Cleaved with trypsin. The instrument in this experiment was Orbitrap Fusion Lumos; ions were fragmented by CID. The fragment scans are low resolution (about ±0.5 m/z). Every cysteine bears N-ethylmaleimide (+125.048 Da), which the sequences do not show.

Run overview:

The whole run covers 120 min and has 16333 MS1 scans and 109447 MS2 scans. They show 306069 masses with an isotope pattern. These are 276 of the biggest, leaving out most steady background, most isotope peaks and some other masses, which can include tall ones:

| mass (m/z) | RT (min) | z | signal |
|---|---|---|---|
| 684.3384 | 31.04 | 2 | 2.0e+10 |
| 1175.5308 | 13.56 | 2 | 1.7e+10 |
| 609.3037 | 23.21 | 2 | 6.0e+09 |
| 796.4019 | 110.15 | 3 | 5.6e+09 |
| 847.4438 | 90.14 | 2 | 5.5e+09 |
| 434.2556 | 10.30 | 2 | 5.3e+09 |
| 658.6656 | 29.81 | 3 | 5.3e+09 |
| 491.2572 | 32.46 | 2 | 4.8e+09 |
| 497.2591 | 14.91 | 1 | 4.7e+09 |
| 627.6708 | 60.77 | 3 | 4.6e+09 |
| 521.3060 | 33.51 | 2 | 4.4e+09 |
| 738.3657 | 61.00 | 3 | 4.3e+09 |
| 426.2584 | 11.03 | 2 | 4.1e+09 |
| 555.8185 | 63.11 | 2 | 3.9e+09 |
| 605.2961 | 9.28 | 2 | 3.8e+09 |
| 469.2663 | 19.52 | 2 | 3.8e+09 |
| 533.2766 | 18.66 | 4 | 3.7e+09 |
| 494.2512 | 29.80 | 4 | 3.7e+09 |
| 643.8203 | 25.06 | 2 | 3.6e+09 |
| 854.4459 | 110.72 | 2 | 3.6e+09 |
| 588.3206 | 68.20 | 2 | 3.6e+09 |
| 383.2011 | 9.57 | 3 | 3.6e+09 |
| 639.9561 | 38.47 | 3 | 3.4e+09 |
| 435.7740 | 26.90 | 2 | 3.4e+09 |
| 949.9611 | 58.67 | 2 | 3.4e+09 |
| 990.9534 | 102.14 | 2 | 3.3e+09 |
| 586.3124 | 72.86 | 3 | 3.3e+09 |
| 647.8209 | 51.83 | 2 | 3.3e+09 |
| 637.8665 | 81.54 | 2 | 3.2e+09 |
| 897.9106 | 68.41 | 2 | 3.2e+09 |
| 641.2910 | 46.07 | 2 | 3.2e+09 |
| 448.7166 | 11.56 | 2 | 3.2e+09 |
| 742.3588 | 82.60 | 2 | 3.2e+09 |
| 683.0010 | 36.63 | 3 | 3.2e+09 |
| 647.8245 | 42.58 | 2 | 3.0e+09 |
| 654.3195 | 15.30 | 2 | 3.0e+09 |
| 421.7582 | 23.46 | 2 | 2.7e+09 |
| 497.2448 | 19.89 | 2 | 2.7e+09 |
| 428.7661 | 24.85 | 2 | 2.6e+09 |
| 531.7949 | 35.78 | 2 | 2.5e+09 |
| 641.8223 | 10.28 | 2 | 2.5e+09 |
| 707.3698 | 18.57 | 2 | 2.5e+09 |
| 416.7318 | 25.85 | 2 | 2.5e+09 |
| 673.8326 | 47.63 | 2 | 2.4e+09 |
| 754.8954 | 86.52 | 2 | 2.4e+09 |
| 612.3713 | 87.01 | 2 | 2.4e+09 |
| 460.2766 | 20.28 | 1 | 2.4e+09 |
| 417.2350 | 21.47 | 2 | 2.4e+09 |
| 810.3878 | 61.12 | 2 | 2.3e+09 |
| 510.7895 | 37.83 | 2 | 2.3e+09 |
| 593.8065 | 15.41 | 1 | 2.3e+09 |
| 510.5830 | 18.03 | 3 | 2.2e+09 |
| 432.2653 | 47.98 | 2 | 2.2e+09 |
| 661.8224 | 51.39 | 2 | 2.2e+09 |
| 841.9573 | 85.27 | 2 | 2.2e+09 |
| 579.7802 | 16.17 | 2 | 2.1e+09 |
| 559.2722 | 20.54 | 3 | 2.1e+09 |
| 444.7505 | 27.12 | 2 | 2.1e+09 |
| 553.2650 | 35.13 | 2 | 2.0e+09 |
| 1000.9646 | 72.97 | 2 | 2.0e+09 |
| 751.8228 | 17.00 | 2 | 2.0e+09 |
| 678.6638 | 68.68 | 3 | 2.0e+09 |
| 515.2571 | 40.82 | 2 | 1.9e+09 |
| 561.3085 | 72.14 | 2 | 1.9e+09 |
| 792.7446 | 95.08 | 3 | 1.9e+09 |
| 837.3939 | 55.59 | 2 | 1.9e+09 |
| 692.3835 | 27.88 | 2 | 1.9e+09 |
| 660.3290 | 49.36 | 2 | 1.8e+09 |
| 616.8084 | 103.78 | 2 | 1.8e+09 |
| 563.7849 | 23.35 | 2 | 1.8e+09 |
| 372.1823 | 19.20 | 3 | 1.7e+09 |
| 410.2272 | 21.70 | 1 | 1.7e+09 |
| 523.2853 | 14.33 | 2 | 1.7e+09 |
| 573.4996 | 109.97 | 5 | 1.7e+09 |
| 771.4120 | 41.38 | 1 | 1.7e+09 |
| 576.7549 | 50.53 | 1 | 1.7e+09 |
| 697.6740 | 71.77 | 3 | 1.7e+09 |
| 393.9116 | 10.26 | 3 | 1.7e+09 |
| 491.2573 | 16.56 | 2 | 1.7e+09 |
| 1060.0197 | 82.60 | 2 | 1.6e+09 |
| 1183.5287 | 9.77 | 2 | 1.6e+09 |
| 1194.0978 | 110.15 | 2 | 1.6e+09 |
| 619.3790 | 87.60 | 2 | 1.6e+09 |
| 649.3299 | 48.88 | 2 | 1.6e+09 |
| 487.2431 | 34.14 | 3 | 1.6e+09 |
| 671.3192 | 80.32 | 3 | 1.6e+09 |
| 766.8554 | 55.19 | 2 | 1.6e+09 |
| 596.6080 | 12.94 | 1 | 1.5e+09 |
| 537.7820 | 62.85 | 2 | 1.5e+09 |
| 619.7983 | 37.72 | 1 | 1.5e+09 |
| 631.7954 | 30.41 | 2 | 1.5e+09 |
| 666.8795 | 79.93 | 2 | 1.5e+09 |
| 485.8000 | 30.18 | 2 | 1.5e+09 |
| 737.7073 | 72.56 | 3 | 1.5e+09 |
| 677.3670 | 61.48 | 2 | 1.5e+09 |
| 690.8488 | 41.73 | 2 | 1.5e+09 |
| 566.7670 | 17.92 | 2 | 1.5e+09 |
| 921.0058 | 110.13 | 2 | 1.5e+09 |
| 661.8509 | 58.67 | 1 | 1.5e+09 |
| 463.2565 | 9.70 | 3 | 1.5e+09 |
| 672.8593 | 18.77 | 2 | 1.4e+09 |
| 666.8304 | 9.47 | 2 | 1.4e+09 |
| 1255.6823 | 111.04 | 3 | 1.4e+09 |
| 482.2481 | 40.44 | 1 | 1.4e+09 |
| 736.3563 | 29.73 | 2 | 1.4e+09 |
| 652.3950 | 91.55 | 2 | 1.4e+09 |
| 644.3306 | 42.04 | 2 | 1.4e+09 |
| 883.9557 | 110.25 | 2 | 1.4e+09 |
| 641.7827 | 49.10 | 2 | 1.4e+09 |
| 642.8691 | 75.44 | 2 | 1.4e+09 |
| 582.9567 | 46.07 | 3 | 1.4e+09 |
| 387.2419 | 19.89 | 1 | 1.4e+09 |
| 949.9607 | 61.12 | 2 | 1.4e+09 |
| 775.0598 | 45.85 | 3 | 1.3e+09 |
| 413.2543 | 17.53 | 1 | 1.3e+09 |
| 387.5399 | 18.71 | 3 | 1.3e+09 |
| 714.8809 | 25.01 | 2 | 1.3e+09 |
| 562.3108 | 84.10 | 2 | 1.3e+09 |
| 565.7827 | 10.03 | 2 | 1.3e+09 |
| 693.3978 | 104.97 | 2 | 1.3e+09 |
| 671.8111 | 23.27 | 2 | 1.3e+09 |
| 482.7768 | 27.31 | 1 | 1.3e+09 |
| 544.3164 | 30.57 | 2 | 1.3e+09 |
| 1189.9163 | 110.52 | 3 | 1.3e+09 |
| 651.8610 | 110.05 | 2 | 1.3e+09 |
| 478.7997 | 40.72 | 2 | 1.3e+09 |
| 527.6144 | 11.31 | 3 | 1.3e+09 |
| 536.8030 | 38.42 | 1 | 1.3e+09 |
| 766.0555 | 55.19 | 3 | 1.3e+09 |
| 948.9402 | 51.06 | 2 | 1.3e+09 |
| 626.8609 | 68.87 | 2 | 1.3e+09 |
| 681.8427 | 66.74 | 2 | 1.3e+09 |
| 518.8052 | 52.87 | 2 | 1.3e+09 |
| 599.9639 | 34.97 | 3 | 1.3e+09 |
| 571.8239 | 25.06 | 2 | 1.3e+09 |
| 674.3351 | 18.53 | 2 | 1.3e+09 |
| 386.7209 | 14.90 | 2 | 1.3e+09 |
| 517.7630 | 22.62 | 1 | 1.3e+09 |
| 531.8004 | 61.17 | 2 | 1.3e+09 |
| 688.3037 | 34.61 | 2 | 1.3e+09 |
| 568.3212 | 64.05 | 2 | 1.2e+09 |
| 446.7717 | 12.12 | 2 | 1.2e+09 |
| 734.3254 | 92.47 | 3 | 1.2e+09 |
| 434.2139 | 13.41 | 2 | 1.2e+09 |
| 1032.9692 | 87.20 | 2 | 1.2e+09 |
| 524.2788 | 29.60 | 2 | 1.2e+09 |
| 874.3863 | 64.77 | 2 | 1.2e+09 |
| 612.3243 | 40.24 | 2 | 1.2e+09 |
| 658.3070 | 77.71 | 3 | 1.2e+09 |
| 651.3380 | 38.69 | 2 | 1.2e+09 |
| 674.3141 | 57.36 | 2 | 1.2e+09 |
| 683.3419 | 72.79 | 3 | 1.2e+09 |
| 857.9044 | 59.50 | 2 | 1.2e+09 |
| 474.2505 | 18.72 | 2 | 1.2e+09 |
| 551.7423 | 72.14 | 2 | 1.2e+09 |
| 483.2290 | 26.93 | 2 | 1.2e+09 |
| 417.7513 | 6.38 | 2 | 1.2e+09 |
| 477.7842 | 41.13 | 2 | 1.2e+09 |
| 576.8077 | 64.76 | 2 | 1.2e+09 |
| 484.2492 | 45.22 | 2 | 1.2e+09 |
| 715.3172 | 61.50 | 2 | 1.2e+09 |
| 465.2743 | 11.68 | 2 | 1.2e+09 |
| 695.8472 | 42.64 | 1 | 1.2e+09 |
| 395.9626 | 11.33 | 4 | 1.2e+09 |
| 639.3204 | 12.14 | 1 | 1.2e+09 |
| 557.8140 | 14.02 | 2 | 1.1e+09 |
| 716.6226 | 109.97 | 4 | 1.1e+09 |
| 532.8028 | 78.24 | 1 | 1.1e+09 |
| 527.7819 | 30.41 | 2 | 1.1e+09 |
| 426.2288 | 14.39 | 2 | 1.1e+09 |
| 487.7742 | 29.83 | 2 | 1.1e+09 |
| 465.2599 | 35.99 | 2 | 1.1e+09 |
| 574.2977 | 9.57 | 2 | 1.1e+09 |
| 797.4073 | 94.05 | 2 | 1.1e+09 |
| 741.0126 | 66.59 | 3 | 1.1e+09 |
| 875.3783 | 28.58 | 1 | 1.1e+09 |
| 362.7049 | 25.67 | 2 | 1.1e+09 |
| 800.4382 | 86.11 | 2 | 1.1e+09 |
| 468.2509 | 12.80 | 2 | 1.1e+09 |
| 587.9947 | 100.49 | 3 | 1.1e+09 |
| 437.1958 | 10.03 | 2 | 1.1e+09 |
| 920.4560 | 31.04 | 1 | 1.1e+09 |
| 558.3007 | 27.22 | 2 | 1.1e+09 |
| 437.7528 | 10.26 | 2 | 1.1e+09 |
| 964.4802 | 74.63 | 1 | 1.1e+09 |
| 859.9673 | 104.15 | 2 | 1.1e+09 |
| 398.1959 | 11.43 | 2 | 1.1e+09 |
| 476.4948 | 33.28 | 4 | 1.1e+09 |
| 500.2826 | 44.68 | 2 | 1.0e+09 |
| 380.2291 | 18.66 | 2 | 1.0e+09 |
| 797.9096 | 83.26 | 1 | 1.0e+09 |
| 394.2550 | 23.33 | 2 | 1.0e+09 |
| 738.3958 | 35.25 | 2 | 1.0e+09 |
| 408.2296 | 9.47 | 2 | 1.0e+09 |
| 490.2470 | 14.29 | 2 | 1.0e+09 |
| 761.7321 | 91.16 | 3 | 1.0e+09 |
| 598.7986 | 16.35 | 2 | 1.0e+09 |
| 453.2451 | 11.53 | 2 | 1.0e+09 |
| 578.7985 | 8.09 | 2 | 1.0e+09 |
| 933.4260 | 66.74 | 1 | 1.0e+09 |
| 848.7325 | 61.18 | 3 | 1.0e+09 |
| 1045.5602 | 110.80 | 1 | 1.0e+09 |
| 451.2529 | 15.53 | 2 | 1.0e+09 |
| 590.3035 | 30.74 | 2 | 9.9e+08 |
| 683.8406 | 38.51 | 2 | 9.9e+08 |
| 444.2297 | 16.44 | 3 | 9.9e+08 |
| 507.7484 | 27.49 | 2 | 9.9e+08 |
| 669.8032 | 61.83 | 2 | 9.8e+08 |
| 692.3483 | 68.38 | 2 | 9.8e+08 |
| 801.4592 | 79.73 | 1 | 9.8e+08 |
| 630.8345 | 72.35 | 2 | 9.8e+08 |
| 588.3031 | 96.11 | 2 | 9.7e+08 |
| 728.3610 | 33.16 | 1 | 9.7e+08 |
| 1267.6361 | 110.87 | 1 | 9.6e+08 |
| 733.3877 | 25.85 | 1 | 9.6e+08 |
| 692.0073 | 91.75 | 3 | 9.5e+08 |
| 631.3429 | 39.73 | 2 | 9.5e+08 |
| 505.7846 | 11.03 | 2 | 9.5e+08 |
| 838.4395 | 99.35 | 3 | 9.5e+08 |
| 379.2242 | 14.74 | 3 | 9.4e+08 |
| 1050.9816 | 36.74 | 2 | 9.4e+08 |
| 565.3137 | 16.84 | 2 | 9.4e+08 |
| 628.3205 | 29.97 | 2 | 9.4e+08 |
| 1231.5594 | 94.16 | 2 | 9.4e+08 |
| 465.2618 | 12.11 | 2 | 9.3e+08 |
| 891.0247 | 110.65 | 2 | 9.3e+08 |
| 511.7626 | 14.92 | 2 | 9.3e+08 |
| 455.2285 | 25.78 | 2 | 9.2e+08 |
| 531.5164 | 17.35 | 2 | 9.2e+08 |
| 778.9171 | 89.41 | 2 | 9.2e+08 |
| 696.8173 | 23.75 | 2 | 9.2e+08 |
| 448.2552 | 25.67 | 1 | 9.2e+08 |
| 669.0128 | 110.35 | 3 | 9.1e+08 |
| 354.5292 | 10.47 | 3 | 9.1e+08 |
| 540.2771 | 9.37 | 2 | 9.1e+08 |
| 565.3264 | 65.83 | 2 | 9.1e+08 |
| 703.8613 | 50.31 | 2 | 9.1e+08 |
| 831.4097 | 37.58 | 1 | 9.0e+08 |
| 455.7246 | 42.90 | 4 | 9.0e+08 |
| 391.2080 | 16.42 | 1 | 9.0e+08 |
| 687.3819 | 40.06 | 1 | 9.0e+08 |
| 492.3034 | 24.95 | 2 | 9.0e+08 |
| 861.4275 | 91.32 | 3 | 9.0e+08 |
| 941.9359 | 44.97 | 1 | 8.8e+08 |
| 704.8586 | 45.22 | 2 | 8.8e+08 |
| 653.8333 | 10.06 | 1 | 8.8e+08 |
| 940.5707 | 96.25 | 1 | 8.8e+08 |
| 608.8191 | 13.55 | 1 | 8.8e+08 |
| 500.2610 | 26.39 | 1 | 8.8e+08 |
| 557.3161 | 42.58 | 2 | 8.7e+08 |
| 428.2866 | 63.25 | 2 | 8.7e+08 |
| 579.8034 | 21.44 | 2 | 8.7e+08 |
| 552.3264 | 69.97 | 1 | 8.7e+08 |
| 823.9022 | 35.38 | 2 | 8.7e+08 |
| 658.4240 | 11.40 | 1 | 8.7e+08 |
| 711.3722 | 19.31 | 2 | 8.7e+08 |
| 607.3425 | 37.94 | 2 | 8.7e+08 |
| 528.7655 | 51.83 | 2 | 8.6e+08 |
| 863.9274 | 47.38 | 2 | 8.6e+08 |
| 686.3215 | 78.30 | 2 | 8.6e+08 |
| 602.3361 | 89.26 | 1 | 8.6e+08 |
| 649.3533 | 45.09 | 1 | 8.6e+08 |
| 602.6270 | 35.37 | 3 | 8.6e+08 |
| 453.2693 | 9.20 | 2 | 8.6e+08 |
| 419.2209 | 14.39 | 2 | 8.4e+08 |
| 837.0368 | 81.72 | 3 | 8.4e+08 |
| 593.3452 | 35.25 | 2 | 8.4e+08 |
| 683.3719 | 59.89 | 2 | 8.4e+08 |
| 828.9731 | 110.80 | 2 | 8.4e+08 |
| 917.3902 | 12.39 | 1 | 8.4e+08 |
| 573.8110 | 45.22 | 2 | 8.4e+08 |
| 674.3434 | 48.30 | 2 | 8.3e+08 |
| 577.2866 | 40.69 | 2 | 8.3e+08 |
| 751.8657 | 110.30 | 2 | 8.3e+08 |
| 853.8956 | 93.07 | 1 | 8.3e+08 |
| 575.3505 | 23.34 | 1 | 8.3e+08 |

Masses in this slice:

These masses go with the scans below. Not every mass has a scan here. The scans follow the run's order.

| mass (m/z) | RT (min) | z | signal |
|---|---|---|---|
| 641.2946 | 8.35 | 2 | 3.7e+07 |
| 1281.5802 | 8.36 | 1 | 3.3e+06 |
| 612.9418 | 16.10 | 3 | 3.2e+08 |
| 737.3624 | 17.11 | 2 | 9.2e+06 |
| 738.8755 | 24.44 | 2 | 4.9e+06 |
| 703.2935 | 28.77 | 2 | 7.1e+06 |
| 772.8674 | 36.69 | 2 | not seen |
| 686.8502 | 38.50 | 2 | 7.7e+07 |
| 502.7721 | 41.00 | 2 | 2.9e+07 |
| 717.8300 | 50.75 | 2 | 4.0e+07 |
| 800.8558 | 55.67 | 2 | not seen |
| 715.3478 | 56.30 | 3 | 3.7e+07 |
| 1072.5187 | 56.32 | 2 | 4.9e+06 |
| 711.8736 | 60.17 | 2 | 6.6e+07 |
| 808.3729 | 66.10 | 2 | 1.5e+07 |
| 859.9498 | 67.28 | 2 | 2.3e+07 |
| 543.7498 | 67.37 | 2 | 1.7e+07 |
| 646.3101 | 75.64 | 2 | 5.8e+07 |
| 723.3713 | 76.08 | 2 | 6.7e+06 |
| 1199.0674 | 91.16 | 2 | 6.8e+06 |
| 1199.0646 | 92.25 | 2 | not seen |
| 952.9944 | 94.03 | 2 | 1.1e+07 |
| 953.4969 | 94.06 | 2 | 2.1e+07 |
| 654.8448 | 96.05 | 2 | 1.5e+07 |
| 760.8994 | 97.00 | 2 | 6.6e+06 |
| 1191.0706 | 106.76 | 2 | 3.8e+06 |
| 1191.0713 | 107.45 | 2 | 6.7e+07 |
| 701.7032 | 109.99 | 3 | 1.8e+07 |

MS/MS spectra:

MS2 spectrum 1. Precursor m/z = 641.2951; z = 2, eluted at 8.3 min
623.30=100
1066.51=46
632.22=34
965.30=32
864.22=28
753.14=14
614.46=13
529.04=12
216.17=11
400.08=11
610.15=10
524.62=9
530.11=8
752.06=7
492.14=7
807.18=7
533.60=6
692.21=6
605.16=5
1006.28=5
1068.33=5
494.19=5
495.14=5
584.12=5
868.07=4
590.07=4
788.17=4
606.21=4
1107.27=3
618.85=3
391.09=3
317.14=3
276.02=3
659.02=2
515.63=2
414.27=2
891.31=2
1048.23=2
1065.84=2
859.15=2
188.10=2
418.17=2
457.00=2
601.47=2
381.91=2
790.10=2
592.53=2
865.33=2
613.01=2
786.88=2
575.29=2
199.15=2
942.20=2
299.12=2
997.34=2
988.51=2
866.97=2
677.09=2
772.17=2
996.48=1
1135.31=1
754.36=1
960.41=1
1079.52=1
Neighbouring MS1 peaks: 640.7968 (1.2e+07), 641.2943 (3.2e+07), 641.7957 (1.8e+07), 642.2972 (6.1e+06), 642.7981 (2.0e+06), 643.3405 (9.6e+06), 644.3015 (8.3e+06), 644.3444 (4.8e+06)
Best match: NTTTGDSLTDEK
Probability: 99%
Matched peaks: {"276.02": "y_2", "391.09": "y_3", "492.14": "y_4", "605.16": "y_5", "692.21": "y_6", "807.18": "y_7", "864.22": "y_8", "965.30": "y_9", "1066.51": "y_10", "533.60": "y_10++", "584.12": "y_11++", "216.17": "b_2", "317.14": "b_3", "590.07": "b_6", "891.31": "b_9", "1006.28": "b_10", "1135.31": "b_11", "524.62": "y_10-H2O++", "400.08": "b_4-H2O", "188.10": "a_2", "1107.27": "a_11", "632.22": "precursor-H2O++", "865.33": "y_8 13C"}

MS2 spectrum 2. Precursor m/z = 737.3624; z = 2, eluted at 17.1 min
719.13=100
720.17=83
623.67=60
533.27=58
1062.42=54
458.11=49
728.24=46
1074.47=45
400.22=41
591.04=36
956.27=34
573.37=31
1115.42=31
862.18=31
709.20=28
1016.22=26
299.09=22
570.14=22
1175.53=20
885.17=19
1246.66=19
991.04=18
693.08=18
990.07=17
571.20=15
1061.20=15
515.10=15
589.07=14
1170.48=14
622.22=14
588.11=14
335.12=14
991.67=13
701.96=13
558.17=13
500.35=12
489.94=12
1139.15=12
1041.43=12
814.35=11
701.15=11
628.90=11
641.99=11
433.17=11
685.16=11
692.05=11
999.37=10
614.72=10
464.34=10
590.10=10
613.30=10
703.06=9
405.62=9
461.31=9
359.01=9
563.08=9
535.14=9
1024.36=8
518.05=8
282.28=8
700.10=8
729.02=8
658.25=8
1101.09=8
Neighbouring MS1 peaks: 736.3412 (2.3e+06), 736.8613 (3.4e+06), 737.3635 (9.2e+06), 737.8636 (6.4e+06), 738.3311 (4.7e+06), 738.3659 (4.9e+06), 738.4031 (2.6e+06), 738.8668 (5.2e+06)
Best match: RAGDPDELVADSTK
Probability: 90%
Matched peaks: {"335.12": "y_3", "862.18": "y_8", "1074.47": "y_10", "1246.66": "y_12", "623.67": "y_12++", "400.22": "b_4", "1024.36": "b_10", "433.17": "y_4-NH3", "728.24": "precursor-H2O++"}

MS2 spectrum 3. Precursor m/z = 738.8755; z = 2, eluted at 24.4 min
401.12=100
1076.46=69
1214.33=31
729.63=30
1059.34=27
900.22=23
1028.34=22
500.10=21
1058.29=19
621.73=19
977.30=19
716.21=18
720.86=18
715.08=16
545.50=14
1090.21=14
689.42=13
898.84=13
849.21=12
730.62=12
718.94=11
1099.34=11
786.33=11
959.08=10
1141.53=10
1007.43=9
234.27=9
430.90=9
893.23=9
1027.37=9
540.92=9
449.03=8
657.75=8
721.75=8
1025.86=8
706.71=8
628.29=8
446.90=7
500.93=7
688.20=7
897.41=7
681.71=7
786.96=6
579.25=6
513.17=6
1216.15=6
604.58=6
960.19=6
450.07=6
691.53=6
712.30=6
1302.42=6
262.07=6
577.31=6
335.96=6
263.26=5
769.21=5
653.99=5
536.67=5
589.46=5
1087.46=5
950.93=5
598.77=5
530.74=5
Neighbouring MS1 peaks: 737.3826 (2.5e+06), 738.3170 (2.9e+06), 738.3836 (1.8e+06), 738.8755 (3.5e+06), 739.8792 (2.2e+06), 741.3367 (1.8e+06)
Best match: AYTLQNGTQVPER
Probability: 99%
Matched peaks: {"401.12": "y_3", "500.10": "y_4", "628.29": "y_5", "786.33": "y_7", "900.22": "y_8", "1028.34": "y_9", "1141.53": "y_10", "621.73": "y_11++", "335.96": "b_3", "449.03": "b_4", "577.31": "b_5", "849.21": "b_8", "977.30": "b_9", "1076.46": "b_10", "1302.42": "b_12", "712.30": "y_6-NH3", "769.21": "y_7-NH3", "1058.29": "b_10-H2O", "1059.34": "b_10-NH3", "729.63": "precursor-H2O++", "500.93": "y_4 13C"}

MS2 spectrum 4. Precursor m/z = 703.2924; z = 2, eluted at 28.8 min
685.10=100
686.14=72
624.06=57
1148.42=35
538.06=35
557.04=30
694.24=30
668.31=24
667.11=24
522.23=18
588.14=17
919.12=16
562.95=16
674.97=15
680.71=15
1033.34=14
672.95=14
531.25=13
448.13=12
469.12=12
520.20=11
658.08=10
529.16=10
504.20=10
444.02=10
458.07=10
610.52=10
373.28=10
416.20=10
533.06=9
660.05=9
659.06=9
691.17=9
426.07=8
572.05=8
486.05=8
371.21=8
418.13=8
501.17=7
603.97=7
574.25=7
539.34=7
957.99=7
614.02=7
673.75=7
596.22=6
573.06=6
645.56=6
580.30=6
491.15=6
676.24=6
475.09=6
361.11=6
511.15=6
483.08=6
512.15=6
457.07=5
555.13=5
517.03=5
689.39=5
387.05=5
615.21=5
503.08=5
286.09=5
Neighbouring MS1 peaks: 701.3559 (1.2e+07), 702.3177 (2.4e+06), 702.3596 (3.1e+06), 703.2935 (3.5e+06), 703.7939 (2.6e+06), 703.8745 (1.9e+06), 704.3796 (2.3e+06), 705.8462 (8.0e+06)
Best match: SAVDNCQDSWR
Probability: 99%
Matched peaks: {"361.11": "y_2", "448.13": "y_3", "562.95": "y_4", "691.17": "y_5", "919.12": "y_6", "1033.34": "y_7", "517.03": "y_7++", "1148.42": "y_8", "624.06": "y_9++", "373.28": "b_4", "469.12": "b_5-H2O", "694.24": "precursor-H2O++"}

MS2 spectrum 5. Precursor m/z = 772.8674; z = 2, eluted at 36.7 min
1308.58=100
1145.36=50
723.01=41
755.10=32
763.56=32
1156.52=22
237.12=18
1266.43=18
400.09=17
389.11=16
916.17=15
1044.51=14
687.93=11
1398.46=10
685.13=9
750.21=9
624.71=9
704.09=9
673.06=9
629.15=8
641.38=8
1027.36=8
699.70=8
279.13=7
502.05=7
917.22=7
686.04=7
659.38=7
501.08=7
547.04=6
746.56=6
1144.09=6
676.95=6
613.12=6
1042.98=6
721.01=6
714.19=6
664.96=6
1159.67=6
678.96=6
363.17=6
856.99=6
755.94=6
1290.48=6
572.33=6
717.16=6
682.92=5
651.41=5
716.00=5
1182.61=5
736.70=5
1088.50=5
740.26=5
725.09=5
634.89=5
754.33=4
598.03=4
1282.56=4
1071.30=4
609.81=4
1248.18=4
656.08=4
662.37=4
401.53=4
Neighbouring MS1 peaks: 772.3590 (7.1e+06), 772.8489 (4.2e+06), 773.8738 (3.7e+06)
Best match: VHYTQCWLNQK
Probability: 99%
Matched peaks: {"389.11": "y_3", "502.05": "y_4", "916.17": "y_6", "1044.51": "y_7", "1145.36": "y_8", "1308.58": "y_9", "723.01": "y_10++", "237.12": "b_2", "400.09": "b_3", "501.08": "b_4", "629.15": "b_5", "1156.52": "b_8", "1398.46": "b_10", "1027.36": "y_7-NH3", "1290.48": "y_9-H2O", "763.56": "precursor-H2O++", "917.22": "y_6 13C"}

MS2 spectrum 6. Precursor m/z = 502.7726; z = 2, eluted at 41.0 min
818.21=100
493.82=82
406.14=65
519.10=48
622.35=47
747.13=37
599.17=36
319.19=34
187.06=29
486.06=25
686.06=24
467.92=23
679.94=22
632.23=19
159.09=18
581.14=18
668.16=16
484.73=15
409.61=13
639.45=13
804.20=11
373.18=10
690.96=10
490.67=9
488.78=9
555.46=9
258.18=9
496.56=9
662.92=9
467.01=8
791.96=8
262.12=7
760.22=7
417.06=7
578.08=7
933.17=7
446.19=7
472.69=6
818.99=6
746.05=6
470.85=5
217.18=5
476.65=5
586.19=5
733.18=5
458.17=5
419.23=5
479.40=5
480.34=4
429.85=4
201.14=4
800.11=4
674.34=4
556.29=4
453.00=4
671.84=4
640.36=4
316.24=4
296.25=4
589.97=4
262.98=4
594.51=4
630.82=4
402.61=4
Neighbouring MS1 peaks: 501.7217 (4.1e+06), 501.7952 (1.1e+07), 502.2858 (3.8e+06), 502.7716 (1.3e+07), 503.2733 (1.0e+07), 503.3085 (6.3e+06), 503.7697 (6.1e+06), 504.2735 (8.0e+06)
Best match: SVADLLSGSR
Probability: 98%
Matched peaks: {"262.12": "y_2", "319.19": "y_3", "406.14": "y_4", "519.10": "y_5", "632.23": "y_6", "747.13": "y_7", "818.21": "y_8", "409.61": "y_8++", "187.06": "b_2", "258.18": "b_3", "373.18": "b_4", "486.06": "b_5", "599.17": "b_6", "686.06": "b_7", "581.14": "b_6-H2O", "668.16": "b_7-H2O", "159.09": "a_2", "493.82": "precursor-H2O++"}

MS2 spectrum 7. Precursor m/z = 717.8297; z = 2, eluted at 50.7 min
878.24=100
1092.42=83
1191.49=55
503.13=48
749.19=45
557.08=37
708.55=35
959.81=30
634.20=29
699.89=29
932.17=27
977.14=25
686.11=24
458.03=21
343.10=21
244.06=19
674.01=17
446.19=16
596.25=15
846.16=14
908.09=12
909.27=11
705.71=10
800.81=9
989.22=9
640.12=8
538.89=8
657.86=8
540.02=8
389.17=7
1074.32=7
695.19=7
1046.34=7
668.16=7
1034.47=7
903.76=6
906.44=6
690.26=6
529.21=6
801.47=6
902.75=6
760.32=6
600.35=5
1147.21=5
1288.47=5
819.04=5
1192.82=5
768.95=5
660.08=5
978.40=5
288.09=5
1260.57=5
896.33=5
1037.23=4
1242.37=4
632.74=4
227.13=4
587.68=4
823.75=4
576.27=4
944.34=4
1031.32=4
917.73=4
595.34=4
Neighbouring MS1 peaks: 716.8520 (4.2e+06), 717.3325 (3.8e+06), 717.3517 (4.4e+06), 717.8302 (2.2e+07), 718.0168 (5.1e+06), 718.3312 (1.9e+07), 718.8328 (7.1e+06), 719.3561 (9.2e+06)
Best match: DQVDVEDMGGTLR
Probability: 99%
Matched peaks: {"288.09": "y_2", "389.17": "y_3", "446.19": "y_4", "503.13": "y_5", "634.20": "y_6", "749.19": "y_7", "878.24": "y_8", "1092.42": "y_10", "1191.49": "y_11", "596.25": "y_11++", "660.08": "y_12++", "244.06": "b_2", "343.10": "b_3", "458.03": "b_4", "557.08": "b_5", "686.11": "b_6", "932.17": "b_8", "989.22": "b_9", "1046.34": "b_10", "1147.21": "b_11", "1074.32": "y_10-H2O", "668.16": "b_6-H2O", "1242.37": "b_12-H2O", "529.21": "a_5", "708.55": "precursor-H2O++"}

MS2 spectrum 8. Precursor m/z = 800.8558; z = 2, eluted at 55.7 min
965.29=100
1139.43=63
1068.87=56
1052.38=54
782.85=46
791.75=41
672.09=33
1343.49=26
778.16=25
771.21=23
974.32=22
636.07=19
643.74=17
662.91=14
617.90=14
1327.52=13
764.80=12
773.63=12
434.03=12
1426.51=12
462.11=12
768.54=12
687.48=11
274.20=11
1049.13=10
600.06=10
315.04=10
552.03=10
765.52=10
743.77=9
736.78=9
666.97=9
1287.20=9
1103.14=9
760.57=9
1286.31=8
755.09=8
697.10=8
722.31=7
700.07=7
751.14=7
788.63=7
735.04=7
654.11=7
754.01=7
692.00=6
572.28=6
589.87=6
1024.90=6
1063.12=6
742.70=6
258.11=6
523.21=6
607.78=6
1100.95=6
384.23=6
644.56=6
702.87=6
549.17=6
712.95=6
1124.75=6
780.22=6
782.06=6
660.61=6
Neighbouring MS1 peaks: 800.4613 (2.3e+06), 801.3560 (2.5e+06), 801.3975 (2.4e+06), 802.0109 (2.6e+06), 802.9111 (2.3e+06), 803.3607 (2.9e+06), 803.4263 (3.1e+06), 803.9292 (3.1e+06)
Best match: AWGFSSPNSDYDVR
Probability: 99%
Matched peaks: {"274.20": "y_2", "965.29": "y_8", "1052.38": "y_9", "1139.43": "y_10", "643.74": "y_11++", "1343.49": "y_12", "672.09": "y_12++", "765.52": "y_13++", "258.11": "b_2", "315.04": "b_3", "462.11": "b_4", "549.17": "b_5", "636.07": "b_6", "1327.52": "b_12", "1426.51": "b_13", "791.75": "precursor-H2O++"}

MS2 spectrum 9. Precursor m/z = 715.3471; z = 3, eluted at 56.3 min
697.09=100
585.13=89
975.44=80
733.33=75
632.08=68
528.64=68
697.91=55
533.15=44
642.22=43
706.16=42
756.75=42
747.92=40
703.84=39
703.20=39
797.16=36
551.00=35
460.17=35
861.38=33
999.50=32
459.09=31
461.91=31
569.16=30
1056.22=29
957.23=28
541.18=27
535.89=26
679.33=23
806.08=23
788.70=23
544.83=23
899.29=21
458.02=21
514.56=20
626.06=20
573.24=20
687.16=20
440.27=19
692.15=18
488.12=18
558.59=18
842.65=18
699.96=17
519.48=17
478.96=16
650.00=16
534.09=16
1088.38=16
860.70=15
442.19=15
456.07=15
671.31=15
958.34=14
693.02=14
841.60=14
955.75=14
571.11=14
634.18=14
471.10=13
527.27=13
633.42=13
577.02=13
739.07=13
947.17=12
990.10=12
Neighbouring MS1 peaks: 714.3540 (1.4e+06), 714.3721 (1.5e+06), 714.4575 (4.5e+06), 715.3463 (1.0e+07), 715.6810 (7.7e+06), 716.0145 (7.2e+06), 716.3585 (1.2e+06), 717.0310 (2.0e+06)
Best match: MSNEHTQEVLNQTVADLSK
Probability: 99%
Matched peaks: {"533.15": "y_5", "632.08": "y_6", "733.33": "y_7", "861.38": "y_8", "975.44": "y_9", "488.12": "y_9++", "1088.38": "y_10", "544.83": "y_10++", "699.96": "b_6", "957.23": "b_8", "1056.22": "b_9", "528.64": "b_9++", "585.13": "b_10++", "642.22": "b_11++", "706.16": "b_12++", "756.75": "b_13++", "899.29": "b_16++", "955.75": "b_17++", "999.50": "b_18++", "461.91": "b_4 or y_4", "534.09": "y_5 13C", "958.34": "b_8 13C"}

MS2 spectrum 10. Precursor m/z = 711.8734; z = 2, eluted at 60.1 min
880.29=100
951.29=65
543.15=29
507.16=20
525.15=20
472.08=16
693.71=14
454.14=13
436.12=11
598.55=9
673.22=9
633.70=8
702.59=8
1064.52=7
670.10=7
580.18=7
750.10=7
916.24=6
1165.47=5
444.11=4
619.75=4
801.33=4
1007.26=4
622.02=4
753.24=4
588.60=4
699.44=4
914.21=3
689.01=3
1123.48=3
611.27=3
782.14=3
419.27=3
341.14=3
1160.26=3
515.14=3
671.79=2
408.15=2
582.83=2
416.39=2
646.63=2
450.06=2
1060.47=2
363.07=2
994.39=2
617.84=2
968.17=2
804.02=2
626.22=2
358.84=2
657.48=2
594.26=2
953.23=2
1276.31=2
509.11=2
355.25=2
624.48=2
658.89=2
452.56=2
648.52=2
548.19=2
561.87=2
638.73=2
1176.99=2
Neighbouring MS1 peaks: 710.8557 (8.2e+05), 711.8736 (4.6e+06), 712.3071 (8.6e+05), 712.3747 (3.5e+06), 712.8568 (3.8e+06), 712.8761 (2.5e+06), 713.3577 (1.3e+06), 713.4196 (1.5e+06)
Best match: GVTTLAPIYGSGMR
Probability: 99%
Matched peaks: {"363.07": "y_3", "450.06": "y_4", "507.16": "y_5", "670.10": "y_6", "880.29": "y_8", "951.29": "y_9", "1064.52": "y_10", "1165.47": "y_11", "633.70": "y_12++", "472.08": "b_5", "543.15": "b_6", "753.24": "b_8", "916.24": "b_9", "1060.47": "b_11", "341.14": "b_4-H2O", "454.14": "b_5-H2O", "525.15": "b_6-H2O", "444.11": "a_5", "515.14": "a_6"}

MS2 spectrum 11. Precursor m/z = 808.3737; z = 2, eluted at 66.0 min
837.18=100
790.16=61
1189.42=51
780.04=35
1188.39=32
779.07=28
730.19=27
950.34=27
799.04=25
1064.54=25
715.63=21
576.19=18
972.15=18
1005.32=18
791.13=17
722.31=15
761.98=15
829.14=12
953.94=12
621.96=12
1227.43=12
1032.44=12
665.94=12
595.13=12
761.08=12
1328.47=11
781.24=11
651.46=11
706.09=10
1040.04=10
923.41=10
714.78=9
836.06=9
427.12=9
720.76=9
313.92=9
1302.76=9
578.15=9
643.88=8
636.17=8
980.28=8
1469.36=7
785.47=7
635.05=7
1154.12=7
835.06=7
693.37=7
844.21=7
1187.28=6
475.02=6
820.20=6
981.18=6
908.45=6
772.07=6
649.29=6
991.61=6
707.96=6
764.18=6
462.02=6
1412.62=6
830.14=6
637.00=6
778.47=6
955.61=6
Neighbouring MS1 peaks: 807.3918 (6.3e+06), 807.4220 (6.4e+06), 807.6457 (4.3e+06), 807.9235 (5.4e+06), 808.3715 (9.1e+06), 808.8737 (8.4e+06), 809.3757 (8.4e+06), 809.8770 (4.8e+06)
Best match: TADTYNIGGFNEWK
Probability: 99%
Matched peaks: {"462.02": "y_3", "576.19": "y_4", "780.04": "y_6", "837.18": "y_7", "950.34": "y_8", "1064.54": "y_9", "1227.43": "y_10", "1328.47": "y_11", "722.31": "y_12++", "665.94": "b_6", "779.07": "b_7", "836.06": "b_8", "1154.12": "b_11", "1469.36": "b_13", "706.09": "y_5-NH3", "820.20": "y_7-NH3", "649.29": "b_6-NH3", "761.08": "b_7-H2O", "799.04": "precursor-H2O++"}

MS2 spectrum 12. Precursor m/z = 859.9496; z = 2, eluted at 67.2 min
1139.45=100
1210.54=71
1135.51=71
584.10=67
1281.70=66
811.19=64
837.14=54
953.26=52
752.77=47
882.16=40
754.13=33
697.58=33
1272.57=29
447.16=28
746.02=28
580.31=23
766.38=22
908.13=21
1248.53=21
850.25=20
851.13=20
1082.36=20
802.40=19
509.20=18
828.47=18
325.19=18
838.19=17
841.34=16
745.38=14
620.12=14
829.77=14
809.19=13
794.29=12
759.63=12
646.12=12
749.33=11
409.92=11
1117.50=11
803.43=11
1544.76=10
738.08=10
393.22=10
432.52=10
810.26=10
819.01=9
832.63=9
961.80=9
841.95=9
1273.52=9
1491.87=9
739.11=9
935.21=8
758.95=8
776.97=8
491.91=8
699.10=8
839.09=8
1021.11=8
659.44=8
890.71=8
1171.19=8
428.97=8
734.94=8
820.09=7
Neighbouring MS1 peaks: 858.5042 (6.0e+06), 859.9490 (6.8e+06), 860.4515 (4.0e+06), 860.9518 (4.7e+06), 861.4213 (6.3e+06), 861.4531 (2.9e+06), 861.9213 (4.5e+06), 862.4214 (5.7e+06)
Best match: PNLLAAGEAAGGIHGTNR
Probability: 99%
Matched peaks: {"447.16": "y_4", "584.10": "y_5", "754.13": "y_7", "811.19": "y_8", "882.16": "y_9", "953.26": "y_10", "1082.36": "y_11", "1139.45": "y_12", "1210.54": "y_13", "1281.70": "y_14", "325.19": "b_3", "509.20": "b_5", "580.31": "b_6", "766.38": "b_8", "837.14": "b_9", "1135.51": "b_13", "1272.57": "b_14", "1544.76": "b_17", "428.97": "y_4-H2O", "794.29": "y_8-NH3", "620.12": "b_7-NH3", "749.33": "b_8-NH3", "1117.50": "b_13-H2O", "697.58": "y_15++ or y_6", "838.19": "b_9 13C", "1273.52": "b_14 13C"}

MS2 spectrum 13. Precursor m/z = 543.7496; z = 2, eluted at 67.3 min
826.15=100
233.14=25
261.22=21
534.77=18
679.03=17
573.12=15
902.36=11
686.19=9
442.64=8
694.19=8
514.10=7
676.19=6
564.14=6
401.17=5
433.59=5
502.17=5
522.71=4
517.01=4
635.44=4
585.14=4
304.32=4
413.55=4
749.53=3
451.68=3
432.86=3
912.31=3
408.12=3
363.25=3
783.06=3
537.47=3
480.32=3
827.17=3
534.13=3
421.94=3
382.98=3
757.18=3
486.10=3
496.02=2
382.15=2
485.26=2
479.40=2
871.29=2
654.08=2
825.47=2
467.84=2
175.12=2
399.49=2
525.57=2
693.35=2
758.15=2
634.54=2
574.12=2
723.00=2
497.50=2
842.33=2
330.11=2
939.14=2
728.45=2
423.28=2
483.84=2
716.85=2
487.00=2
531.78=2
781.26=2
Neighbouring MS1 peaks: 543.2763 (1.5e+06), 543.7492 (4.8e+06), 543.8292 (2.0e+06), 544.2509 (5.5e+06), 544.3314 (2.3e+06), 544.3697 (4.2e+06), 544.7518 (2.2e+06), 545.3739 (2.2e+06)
Best match: FLFDMEER
Probability: 99%
Matched peaks: {"175.12": "y_1", "564.14": "y_4", "679.03": "y_5", "826.15": "y_6", "261.22": "b_2", "408.12": "b_3", "654.08": "b_5", "912.31": "b_7", "233.14": "a_2", "534.77": "precursor-H2O++", "827.17": "y_6 13C"}

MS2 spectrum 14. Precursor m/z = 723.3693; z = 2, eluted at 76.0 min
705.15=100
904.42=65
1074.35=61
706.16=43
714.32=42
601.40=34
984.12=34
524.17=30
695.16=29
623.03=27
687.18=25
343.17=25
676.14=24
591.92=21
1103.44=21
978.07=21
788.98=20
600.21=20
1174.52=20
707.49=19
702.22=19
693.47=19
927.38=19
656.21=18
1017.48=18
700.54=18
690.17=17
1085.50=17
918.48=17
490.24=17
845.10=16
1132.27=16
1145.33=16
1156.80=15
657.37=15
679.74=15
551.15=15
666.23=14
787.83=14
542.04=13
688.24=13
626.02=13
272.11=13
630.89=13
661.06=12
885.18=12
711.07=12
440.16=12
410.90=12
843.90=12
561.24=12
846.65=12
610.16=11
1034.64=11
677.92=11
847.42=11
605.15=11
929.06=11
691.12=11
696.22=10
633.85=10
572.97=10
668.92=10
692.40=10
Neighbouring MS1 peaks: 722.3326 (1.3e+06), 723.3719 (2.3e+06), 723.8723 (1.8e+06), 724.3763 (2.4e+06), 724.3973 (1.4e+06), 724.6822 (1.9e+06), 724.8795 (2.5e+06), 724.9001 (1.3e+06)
Best match: AGTAAGIDIDAFAPR
Probability: 98%
Matched peaks: {"272.11": "y_2", "343.17": "y_3", "490.24": "y_4", "561.24": "y_5", "676.14": "y_6", "904.42": "y_8", "1017.48": "y_9", "1074.35": "y_10", "1103.44": "b_12", "1174.52": "b_13", "524.17": "b_7-H2O", "1085.50": "b_12-H2O", "714.32": "precursor-H2O++"}

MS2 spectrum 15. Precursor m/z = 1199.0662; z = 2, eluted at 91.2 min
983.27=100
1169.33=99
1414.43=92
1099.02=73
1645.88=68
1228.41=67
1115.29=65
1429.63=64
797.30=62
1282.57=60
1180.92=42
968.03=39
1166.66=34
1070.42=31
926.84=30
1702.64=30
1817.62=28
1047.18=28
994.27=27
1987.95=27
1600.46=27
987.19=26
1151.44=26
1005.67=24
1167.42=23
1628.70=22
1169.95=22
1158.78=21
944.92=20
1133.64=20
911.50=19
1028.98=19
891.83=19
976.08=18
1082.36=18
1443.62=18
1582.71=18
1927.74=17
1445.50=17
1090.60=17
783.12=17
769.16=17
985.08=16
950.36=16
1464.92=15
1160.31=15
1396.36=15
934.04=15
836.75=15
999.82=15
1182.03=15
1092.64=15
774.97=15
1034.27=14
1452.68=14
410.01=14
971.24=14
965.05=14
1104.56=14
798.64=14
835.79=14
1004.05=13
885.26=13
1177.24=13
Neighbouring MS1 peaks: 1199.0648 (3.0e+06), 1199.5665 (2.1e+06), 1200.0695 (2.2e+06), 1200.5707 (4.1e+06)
Best match: LSGKPTNVSVSVIM[Oxidation]SEGDGICY
Probability: 99%
Matched peaks: {"410.01": "y_2", "968.03": "y_8", "1115.29": "y_9", "1228.41": "y_10", "1414.43": "y_12", "1600.46": "y_14", "1099.02": "y_20++", "797.30": "b_8", "983.27": "b_10", "1169.33": "b_12", "1282.57": "b_13", "1429.63": "b_14", "1645.88": "b_16", "1702.64": "b_17", "1817.62": "b_18", "1987.95": "b_20", "1396.36": "y_12-H2O", "1151.44": "b_12-H2O", "1628.70": "b_16-NH3", "769.16": "a_8", "1070.42": "b_11 or y_19++"}

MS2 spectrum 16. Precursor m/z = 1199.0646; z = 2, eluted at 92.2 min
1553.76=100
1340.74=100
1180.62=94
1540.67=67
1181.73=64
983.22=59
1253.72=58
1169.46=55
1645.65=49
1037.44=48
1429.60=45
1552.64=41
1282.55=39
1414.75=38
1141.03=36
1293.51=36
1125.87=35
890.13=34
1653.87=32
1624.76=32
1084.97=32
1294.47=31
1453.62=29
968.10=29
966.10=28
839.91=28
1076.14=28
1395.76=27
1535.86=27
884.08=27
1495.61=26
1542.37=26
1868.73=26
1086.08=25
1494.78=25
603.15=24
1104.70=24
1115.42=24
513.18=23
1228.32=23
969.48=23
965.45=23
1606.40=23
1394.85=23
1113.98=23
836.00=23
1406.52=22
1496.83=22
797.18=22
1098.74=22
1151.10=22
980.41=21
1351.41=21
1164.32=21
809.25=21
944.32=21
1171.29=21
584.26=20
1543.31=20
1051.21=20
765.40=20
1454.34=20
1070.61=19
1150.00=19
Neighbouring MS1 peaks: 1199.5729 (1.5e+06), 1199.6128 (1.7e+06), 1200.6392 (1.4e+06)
The same precursor as scan 15. Shared peaks include scan 15's b_8, b_12, b_13, b_14, b_16, y_8, y_9 and y_10.
Best match: LSGKPTNVSVSVIM[Oxidation]SEGDGICY
Probability: 90%
Matched peaks: {"968.10": "y_8", "1115.42": "y_9", "1228.32": "y_10", "584.26": "b_6", "797.18": "b_8", "1169.46": "b_12", "1282.55": "b_13", "1429.60": "b_14", "1645.65": "b_16", "965.45": "b_10-H2O", "1070.61": "y_19++ or b_11"}

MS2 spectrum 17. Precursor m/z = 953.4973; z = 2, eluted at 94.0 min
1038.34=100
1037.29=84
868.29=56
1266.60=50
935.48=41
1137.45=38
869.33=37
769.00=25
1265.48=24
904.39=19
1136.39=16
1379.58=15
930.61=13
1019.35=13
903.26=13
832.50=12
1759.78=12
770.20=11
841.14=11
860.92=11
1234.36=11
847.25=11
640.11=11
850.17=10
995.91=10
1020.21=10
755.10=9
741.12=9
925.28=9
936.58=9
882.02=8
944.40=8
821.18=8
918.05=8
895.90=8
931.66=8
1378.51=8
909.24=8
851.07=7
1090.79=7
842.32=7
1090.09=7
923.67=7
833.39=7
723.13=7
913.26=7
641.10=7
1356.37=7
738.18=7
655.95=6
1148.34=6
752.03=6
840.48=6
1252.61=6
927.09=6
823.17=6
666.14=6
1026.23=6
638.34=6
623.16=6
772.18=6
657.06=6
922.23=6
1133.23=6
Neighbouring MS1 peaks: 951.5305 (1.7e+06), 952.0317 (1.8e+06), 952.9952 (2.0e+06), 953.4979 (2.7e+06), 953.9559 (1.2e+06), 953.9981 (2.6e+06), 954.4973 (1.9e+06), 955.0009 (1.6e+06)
Best match: VLGEQIEVPVYSELDSK picked at isotope +1
Probability: 90%
Matched peaks: {"841.14": "y_7", "1037.29": "y_9", "1136.39": "y_10", "1265.48": "y_11", "1378.51": "y_12", "847.25": "y_15++", "903.26": "y_16++", "640.11": "b_6", "769.00": "b_7", "868.29": "b_8", "823.17": "y_7-H2O", "922.23": "y_8-H2O", "1019.35": "y_9-H2O", "623.16": "b_6-NH3", "752.03": "b_7-NH3", "850.17": "b_8-H2O", "741.12": "a_7", "770.20": "b_7 13C", "842.32": "y_7 13C", "869.33": "b_8 13C", "1020.21": "y_9-H2O 13C"}

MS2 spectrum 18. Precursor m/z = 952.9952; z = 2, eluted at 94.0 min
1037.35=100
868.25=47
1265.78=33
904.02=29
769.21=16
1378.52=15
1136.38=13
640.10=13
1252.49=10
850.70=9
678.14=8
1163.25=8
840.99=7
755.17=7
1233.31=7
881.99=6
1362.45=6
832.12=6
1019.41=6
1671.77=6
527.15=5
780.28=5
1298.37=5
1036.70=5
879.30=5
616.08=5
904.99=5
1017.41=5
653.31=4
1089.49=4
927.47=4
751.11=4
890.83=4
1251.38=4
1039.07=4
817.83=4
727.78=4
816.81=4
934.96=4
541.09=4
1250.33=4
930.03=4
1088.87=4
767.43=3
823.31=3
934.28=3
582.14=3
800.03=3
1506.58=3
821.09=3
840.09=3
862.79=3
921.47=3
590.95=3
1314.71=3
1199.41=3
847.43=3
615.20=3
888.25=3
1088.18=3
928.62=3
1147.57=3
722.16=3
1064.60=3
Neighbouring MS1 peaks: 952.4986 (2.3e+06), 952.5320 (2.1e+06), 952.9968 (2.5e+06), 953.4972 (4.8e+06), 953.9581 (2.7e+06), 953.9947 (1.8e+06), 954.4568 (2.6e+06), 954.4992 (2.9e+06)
Best match: VLGEQIEVPVYSELDSK
Probability: 99%
Matched peaks: {"678.14": "y_6", "1037.35": "y_9", "1136.38": "y_10", "1378.52": "y_12", "1506.58": "y_13", "527.15": "b_5", "640.10": "b_6", "769.21": "b_7", "868.25": "b_8", "1671.77": "b_15", "1019.41": "y_9-H2O"}

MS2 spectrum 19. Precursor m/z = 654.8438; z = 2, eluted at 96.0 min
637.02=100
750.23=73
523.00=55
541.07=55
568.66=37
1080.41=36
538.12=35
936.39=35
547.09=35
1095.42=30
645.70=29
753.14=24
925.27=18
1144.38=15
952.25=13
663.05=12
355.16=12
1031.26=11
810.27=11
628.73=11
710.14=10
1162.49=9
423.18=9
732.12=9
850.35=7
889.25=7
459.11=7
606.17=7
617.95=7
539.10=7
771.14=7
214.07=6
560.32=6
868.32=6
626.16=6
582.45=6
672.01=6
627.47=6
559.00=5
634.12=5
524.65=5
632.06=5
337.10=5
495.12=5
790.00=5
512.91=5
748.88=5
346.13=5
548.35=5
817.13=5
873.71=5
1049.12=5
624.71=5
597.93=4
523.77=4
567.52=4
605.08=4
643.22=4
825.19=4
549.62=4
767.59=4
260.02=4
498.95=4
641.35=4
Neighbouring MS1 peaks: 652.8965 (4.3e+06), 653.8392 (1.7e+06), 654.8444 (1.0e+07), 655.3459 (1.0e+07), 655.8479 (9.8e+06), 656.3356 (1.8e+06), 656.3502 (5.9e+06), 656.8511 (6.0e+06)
Best match: EVGSWIVDYIK
Probability: 99%
Matched peaks: {"260.02": "y_2", "423.18": "y_3", "538.12": "y_4", "637.02": "y_5", "750.23": "y_6", "936.39": "y_7", "1080.41": "y_9", "559.00": "b_5", "672.01": "b_6", "771.14": "b_7", "1162.49": "b_10", "355.16": "b_4-H2O", "753.14": "b_7-H2O", "868.32": "b_8-H2O", "1031.26": "b_9-H2O", "1144.38": "b_10-H2O", "541.07": "b_5-H2O or y_9++", "645.70": "precursor-H2O++", "539.10": "y_4 13C"}

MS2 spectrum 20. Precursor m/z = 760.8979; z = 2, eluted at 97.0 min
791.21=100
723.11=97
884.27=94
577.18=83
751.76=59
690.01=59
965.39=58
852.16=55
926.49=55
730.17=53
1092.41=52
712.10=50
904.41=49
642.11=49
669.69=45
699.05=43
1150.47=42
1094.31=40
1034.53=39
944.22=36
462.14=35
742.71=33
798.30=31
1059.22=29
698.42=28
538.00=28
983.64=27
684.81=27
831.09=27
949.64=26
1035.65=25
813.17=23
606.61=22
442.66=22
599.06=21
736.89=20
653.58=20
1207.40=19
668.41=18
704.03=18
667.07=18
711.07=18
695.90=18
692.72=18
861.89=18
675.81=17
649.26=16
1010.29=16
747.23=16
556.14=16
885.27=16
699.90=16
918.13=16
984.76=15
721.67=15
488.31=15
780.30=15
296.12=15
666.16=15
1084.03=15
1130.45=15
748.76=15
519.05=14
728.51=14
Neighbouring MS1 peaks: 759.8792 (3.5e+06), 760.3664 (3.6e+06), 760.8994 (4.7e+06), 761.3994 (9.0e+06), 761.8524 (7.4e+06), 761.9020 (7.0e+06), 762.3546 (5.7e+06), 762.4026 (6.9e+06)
Best match: LSLLELEGFQEDK
Probability: 98%
Matched peaks: {"519.05": "y_4", "666.16": "y_5", "723.11": "y_6", "852.16": "y_7", "965.39": "y_8", "1094.31": "y_9", "1207.40": "y_10", "556.14": "b_5", "798.30": "b_7", "1130.45": "b_10", "296.12": "b_3-H2O", "780.30": "b_7-H2O", "751.76": "precursor-H2O++"}

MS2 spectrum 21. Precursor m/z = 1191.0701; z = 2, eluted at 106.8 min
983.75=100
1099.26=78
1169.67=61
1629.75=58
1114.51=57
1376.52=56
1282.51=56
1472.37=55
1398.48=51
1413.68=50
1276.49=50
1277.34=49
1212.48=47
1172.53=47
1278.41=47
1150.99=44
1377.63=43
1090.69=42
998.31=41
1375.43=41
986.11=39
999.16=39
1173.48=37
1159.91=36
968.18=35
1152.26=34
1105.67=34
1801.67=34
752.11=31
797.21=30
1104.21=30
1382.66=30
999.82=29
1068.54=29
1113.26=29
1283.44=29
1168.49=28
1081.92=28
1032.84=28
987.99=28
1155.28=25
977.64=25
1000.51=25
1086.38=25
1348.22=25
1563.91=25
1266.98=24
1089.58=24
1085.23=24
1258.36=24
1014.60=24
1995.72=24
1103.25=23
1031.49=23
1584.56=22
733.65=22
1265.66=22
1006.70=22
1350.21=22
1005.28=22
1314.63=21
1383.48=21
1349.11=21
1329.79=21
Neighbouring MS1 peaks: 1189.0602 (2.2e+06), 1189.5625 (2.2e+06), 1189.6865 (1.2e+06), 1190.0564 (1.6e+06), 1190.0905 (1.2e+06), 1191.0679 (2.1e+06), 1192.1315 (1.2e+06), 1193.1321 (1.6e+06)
Relative to scan 16, the neutral mass is about 15.99 Da lighter. Shared peaks include that scan's b_8, b_12, b_13 and y_8. Shifted by that mass: scan 16's b_14 to 1413.68, b_16 to 1629.75, y_9 to 1099.26, y_10 to 1212.48.
Best match: LSGKPTNVSVSVIMSEGDGICY
Probability: 90%
Matched peaks: {"752.11": "y_6", "968.18": "y_8", "1099.26": "y_9", "1212.48": "y_10", "1398.48": "y_12", "1584.56": "y_14", "1995.72": "y_18", "797.21": "b_8", "1169.67": "b_12", "1282.51": "b_13", "1413.68": "b_14", "1629.75": "b_16", "1801.67": "b_18", "1081.92": "y_20-H2O++", "1265.66": "b_13-NH3", "1283.44": "b_13 13C"}

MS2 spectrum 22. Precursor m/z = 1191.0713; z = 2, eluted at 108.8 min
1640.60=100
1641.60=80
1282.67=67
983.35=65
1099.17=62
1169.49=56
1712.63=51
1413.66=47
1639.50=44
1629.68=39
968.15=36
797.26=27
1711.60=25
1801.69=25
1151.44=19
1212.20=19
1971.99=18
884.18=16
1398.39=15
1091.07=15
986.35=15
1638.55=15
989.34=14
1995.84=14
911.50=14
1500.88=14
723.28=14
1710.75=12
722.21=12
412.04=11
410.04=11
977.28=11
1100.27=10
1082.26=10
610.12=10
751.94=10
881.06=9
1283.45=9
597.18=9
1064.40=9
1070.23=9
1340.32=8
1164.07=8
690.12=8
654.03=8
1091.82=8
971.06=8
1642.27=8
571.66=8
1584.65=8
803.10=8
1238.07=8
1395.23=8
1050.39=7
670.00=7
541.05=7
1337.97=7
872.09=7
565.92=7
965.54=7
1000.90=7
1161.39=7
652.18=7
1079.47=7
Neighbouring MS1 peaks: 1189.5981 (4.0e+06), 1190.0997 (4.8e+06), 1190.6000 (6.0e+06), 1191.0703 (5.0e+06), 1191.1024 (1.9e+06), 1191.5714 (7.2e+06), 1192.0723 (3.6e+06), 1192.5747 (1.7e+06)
Same precursor as scan 21, but 2 min later. Shared peaks include that scan's b_16, b_18, y_8, y_9, y_10, y_12, y_14 and y_18.
Best match: LSGKPTNVSVSVIMSEGDGICY
Probability: 99%
Matched peaks: {"410.04": "y_2", "881.06": "y_7", "968.15": "y_8", "1099.17": "y_9", "1212.20": "y_10", "1398.39": "y_12", "1584.65": "y_14", "1995.84": "y_18", "1091.07": "y_20++", "797.26": "b_8", "884.18": "b_9", "983.35": "b_10", "1169.49": "b_12", "1282.67": "b_13", "1413.66": "b_14", "1629.68": "b_16", "1801.69": "b_18", "986.35": "b_20++", "965.54": "b_10-H2O", "1151.44": "b_12-H2O", "1100.27": "y_9 13C"}

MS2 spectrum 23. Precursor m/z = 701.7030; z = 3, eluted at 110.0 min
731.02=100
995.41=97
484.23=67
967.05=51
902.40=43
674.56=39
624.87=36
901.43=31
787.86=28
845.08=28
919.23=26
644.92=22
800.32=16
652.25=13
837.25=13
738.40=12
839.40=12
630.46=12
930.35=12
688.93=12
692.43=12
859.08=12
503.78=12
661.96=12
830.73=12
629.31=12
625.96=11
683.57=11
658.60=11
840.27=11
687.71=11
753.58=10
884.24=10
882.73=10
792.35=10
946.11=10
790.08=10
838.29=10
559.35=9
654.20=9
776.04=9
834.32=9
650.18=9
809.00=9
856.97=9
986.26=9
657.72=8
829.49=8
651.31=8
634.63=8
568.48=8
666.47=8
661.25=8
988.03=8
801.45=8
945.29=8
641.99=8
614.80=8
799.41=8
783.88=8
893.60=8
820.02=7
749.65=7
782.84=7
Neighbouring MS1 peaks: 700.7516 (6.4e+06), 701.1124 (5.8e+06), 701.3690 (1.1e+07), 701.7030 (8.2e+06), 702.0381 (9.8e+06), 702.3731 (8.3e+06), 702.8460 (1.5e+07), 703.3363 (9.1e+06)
Best match: LGENDILVIEGIHCLNPK picked at isotope +1
Probability: 80%
Also possible: LGEN[Deamidated]DILVIEGIHCLNPK, 20%
Matched peaks (best match): {"624.87": "y_10++", "674.56": "y_11++", "731.02": "y_12++", "845.08": "y_14++", "902.40": "y_15++", "995.41": "y_17++", "484.23": "b_9++", "738.40": "b_7-NH3", "568.48": "y_9++ or b_11-H2O++"}

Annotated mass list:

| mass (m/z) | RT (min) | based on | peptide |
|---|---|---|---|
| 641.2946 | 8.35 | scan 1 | NTTTGDSLTDEK |
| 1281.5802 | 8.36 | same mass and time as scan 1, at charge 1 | NTTTGDSLTDEK |
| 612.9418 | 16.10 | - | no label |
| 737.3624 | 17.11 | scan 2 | RAGDPDELVADSTK |
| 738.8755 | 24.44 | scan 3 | AYTLQNGTQVPER |
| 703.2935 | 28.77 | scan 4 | SAVDNCQDSWR |
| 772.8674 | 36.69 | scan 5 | VHYTQCWLNQK |
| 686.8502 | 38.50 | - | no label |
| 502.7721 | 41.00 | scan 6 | SVADLLSGSR |
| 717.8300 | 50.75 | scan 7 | DQVDVEDMGGTLR |
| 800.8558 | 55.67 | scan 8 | AWGFSSPNSDYDVR |
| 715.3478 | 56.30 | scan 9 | MSNEHTQEVLNQTVADLSK |
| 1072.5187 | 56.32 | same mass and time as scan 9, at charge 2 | MSNEHTQEVLNQTVADLSK |
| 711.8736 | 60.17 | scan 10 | GVTTLAPIYGSGMR |
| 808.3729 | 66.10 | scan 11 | TADTYNIGGFNEWK |
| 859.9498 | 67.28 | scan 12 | PNLLAAGEAAGGIHGTNR |
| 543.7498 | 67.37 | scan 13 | FLFDMEER |
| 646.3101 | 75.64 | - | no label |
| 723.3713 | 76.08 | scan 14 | AGTAAGIDIDAFAPR |
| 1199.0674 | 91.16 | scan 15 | LSGKPTNVSVSVIM[Oxidation]SEGDGICY |
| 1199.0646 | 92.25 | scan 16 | LSGKPTNVSVSVIM[Oxidation]SEGDGICY |
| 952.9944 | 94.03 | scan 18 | VLGEQIEVPVYSELDSK |
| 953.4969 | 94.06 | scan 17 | VLGEQIEVPVYSELDSK picked at isotope +1 |
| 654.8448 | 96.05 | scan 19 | EVGSWIVDYIK |
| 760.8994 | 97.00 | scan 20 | LSLLELEGFQEDK |
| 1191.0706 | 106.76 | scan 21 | LSGKPTNVSVSVIMSEGDGICY |
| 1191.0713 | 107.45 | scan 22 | LSGKPTNVSVSVIMSEGDGICY |
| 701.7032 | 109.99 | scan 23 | LGENDILVIEGIHCLNPK picked at isotope +1 (uncertain) |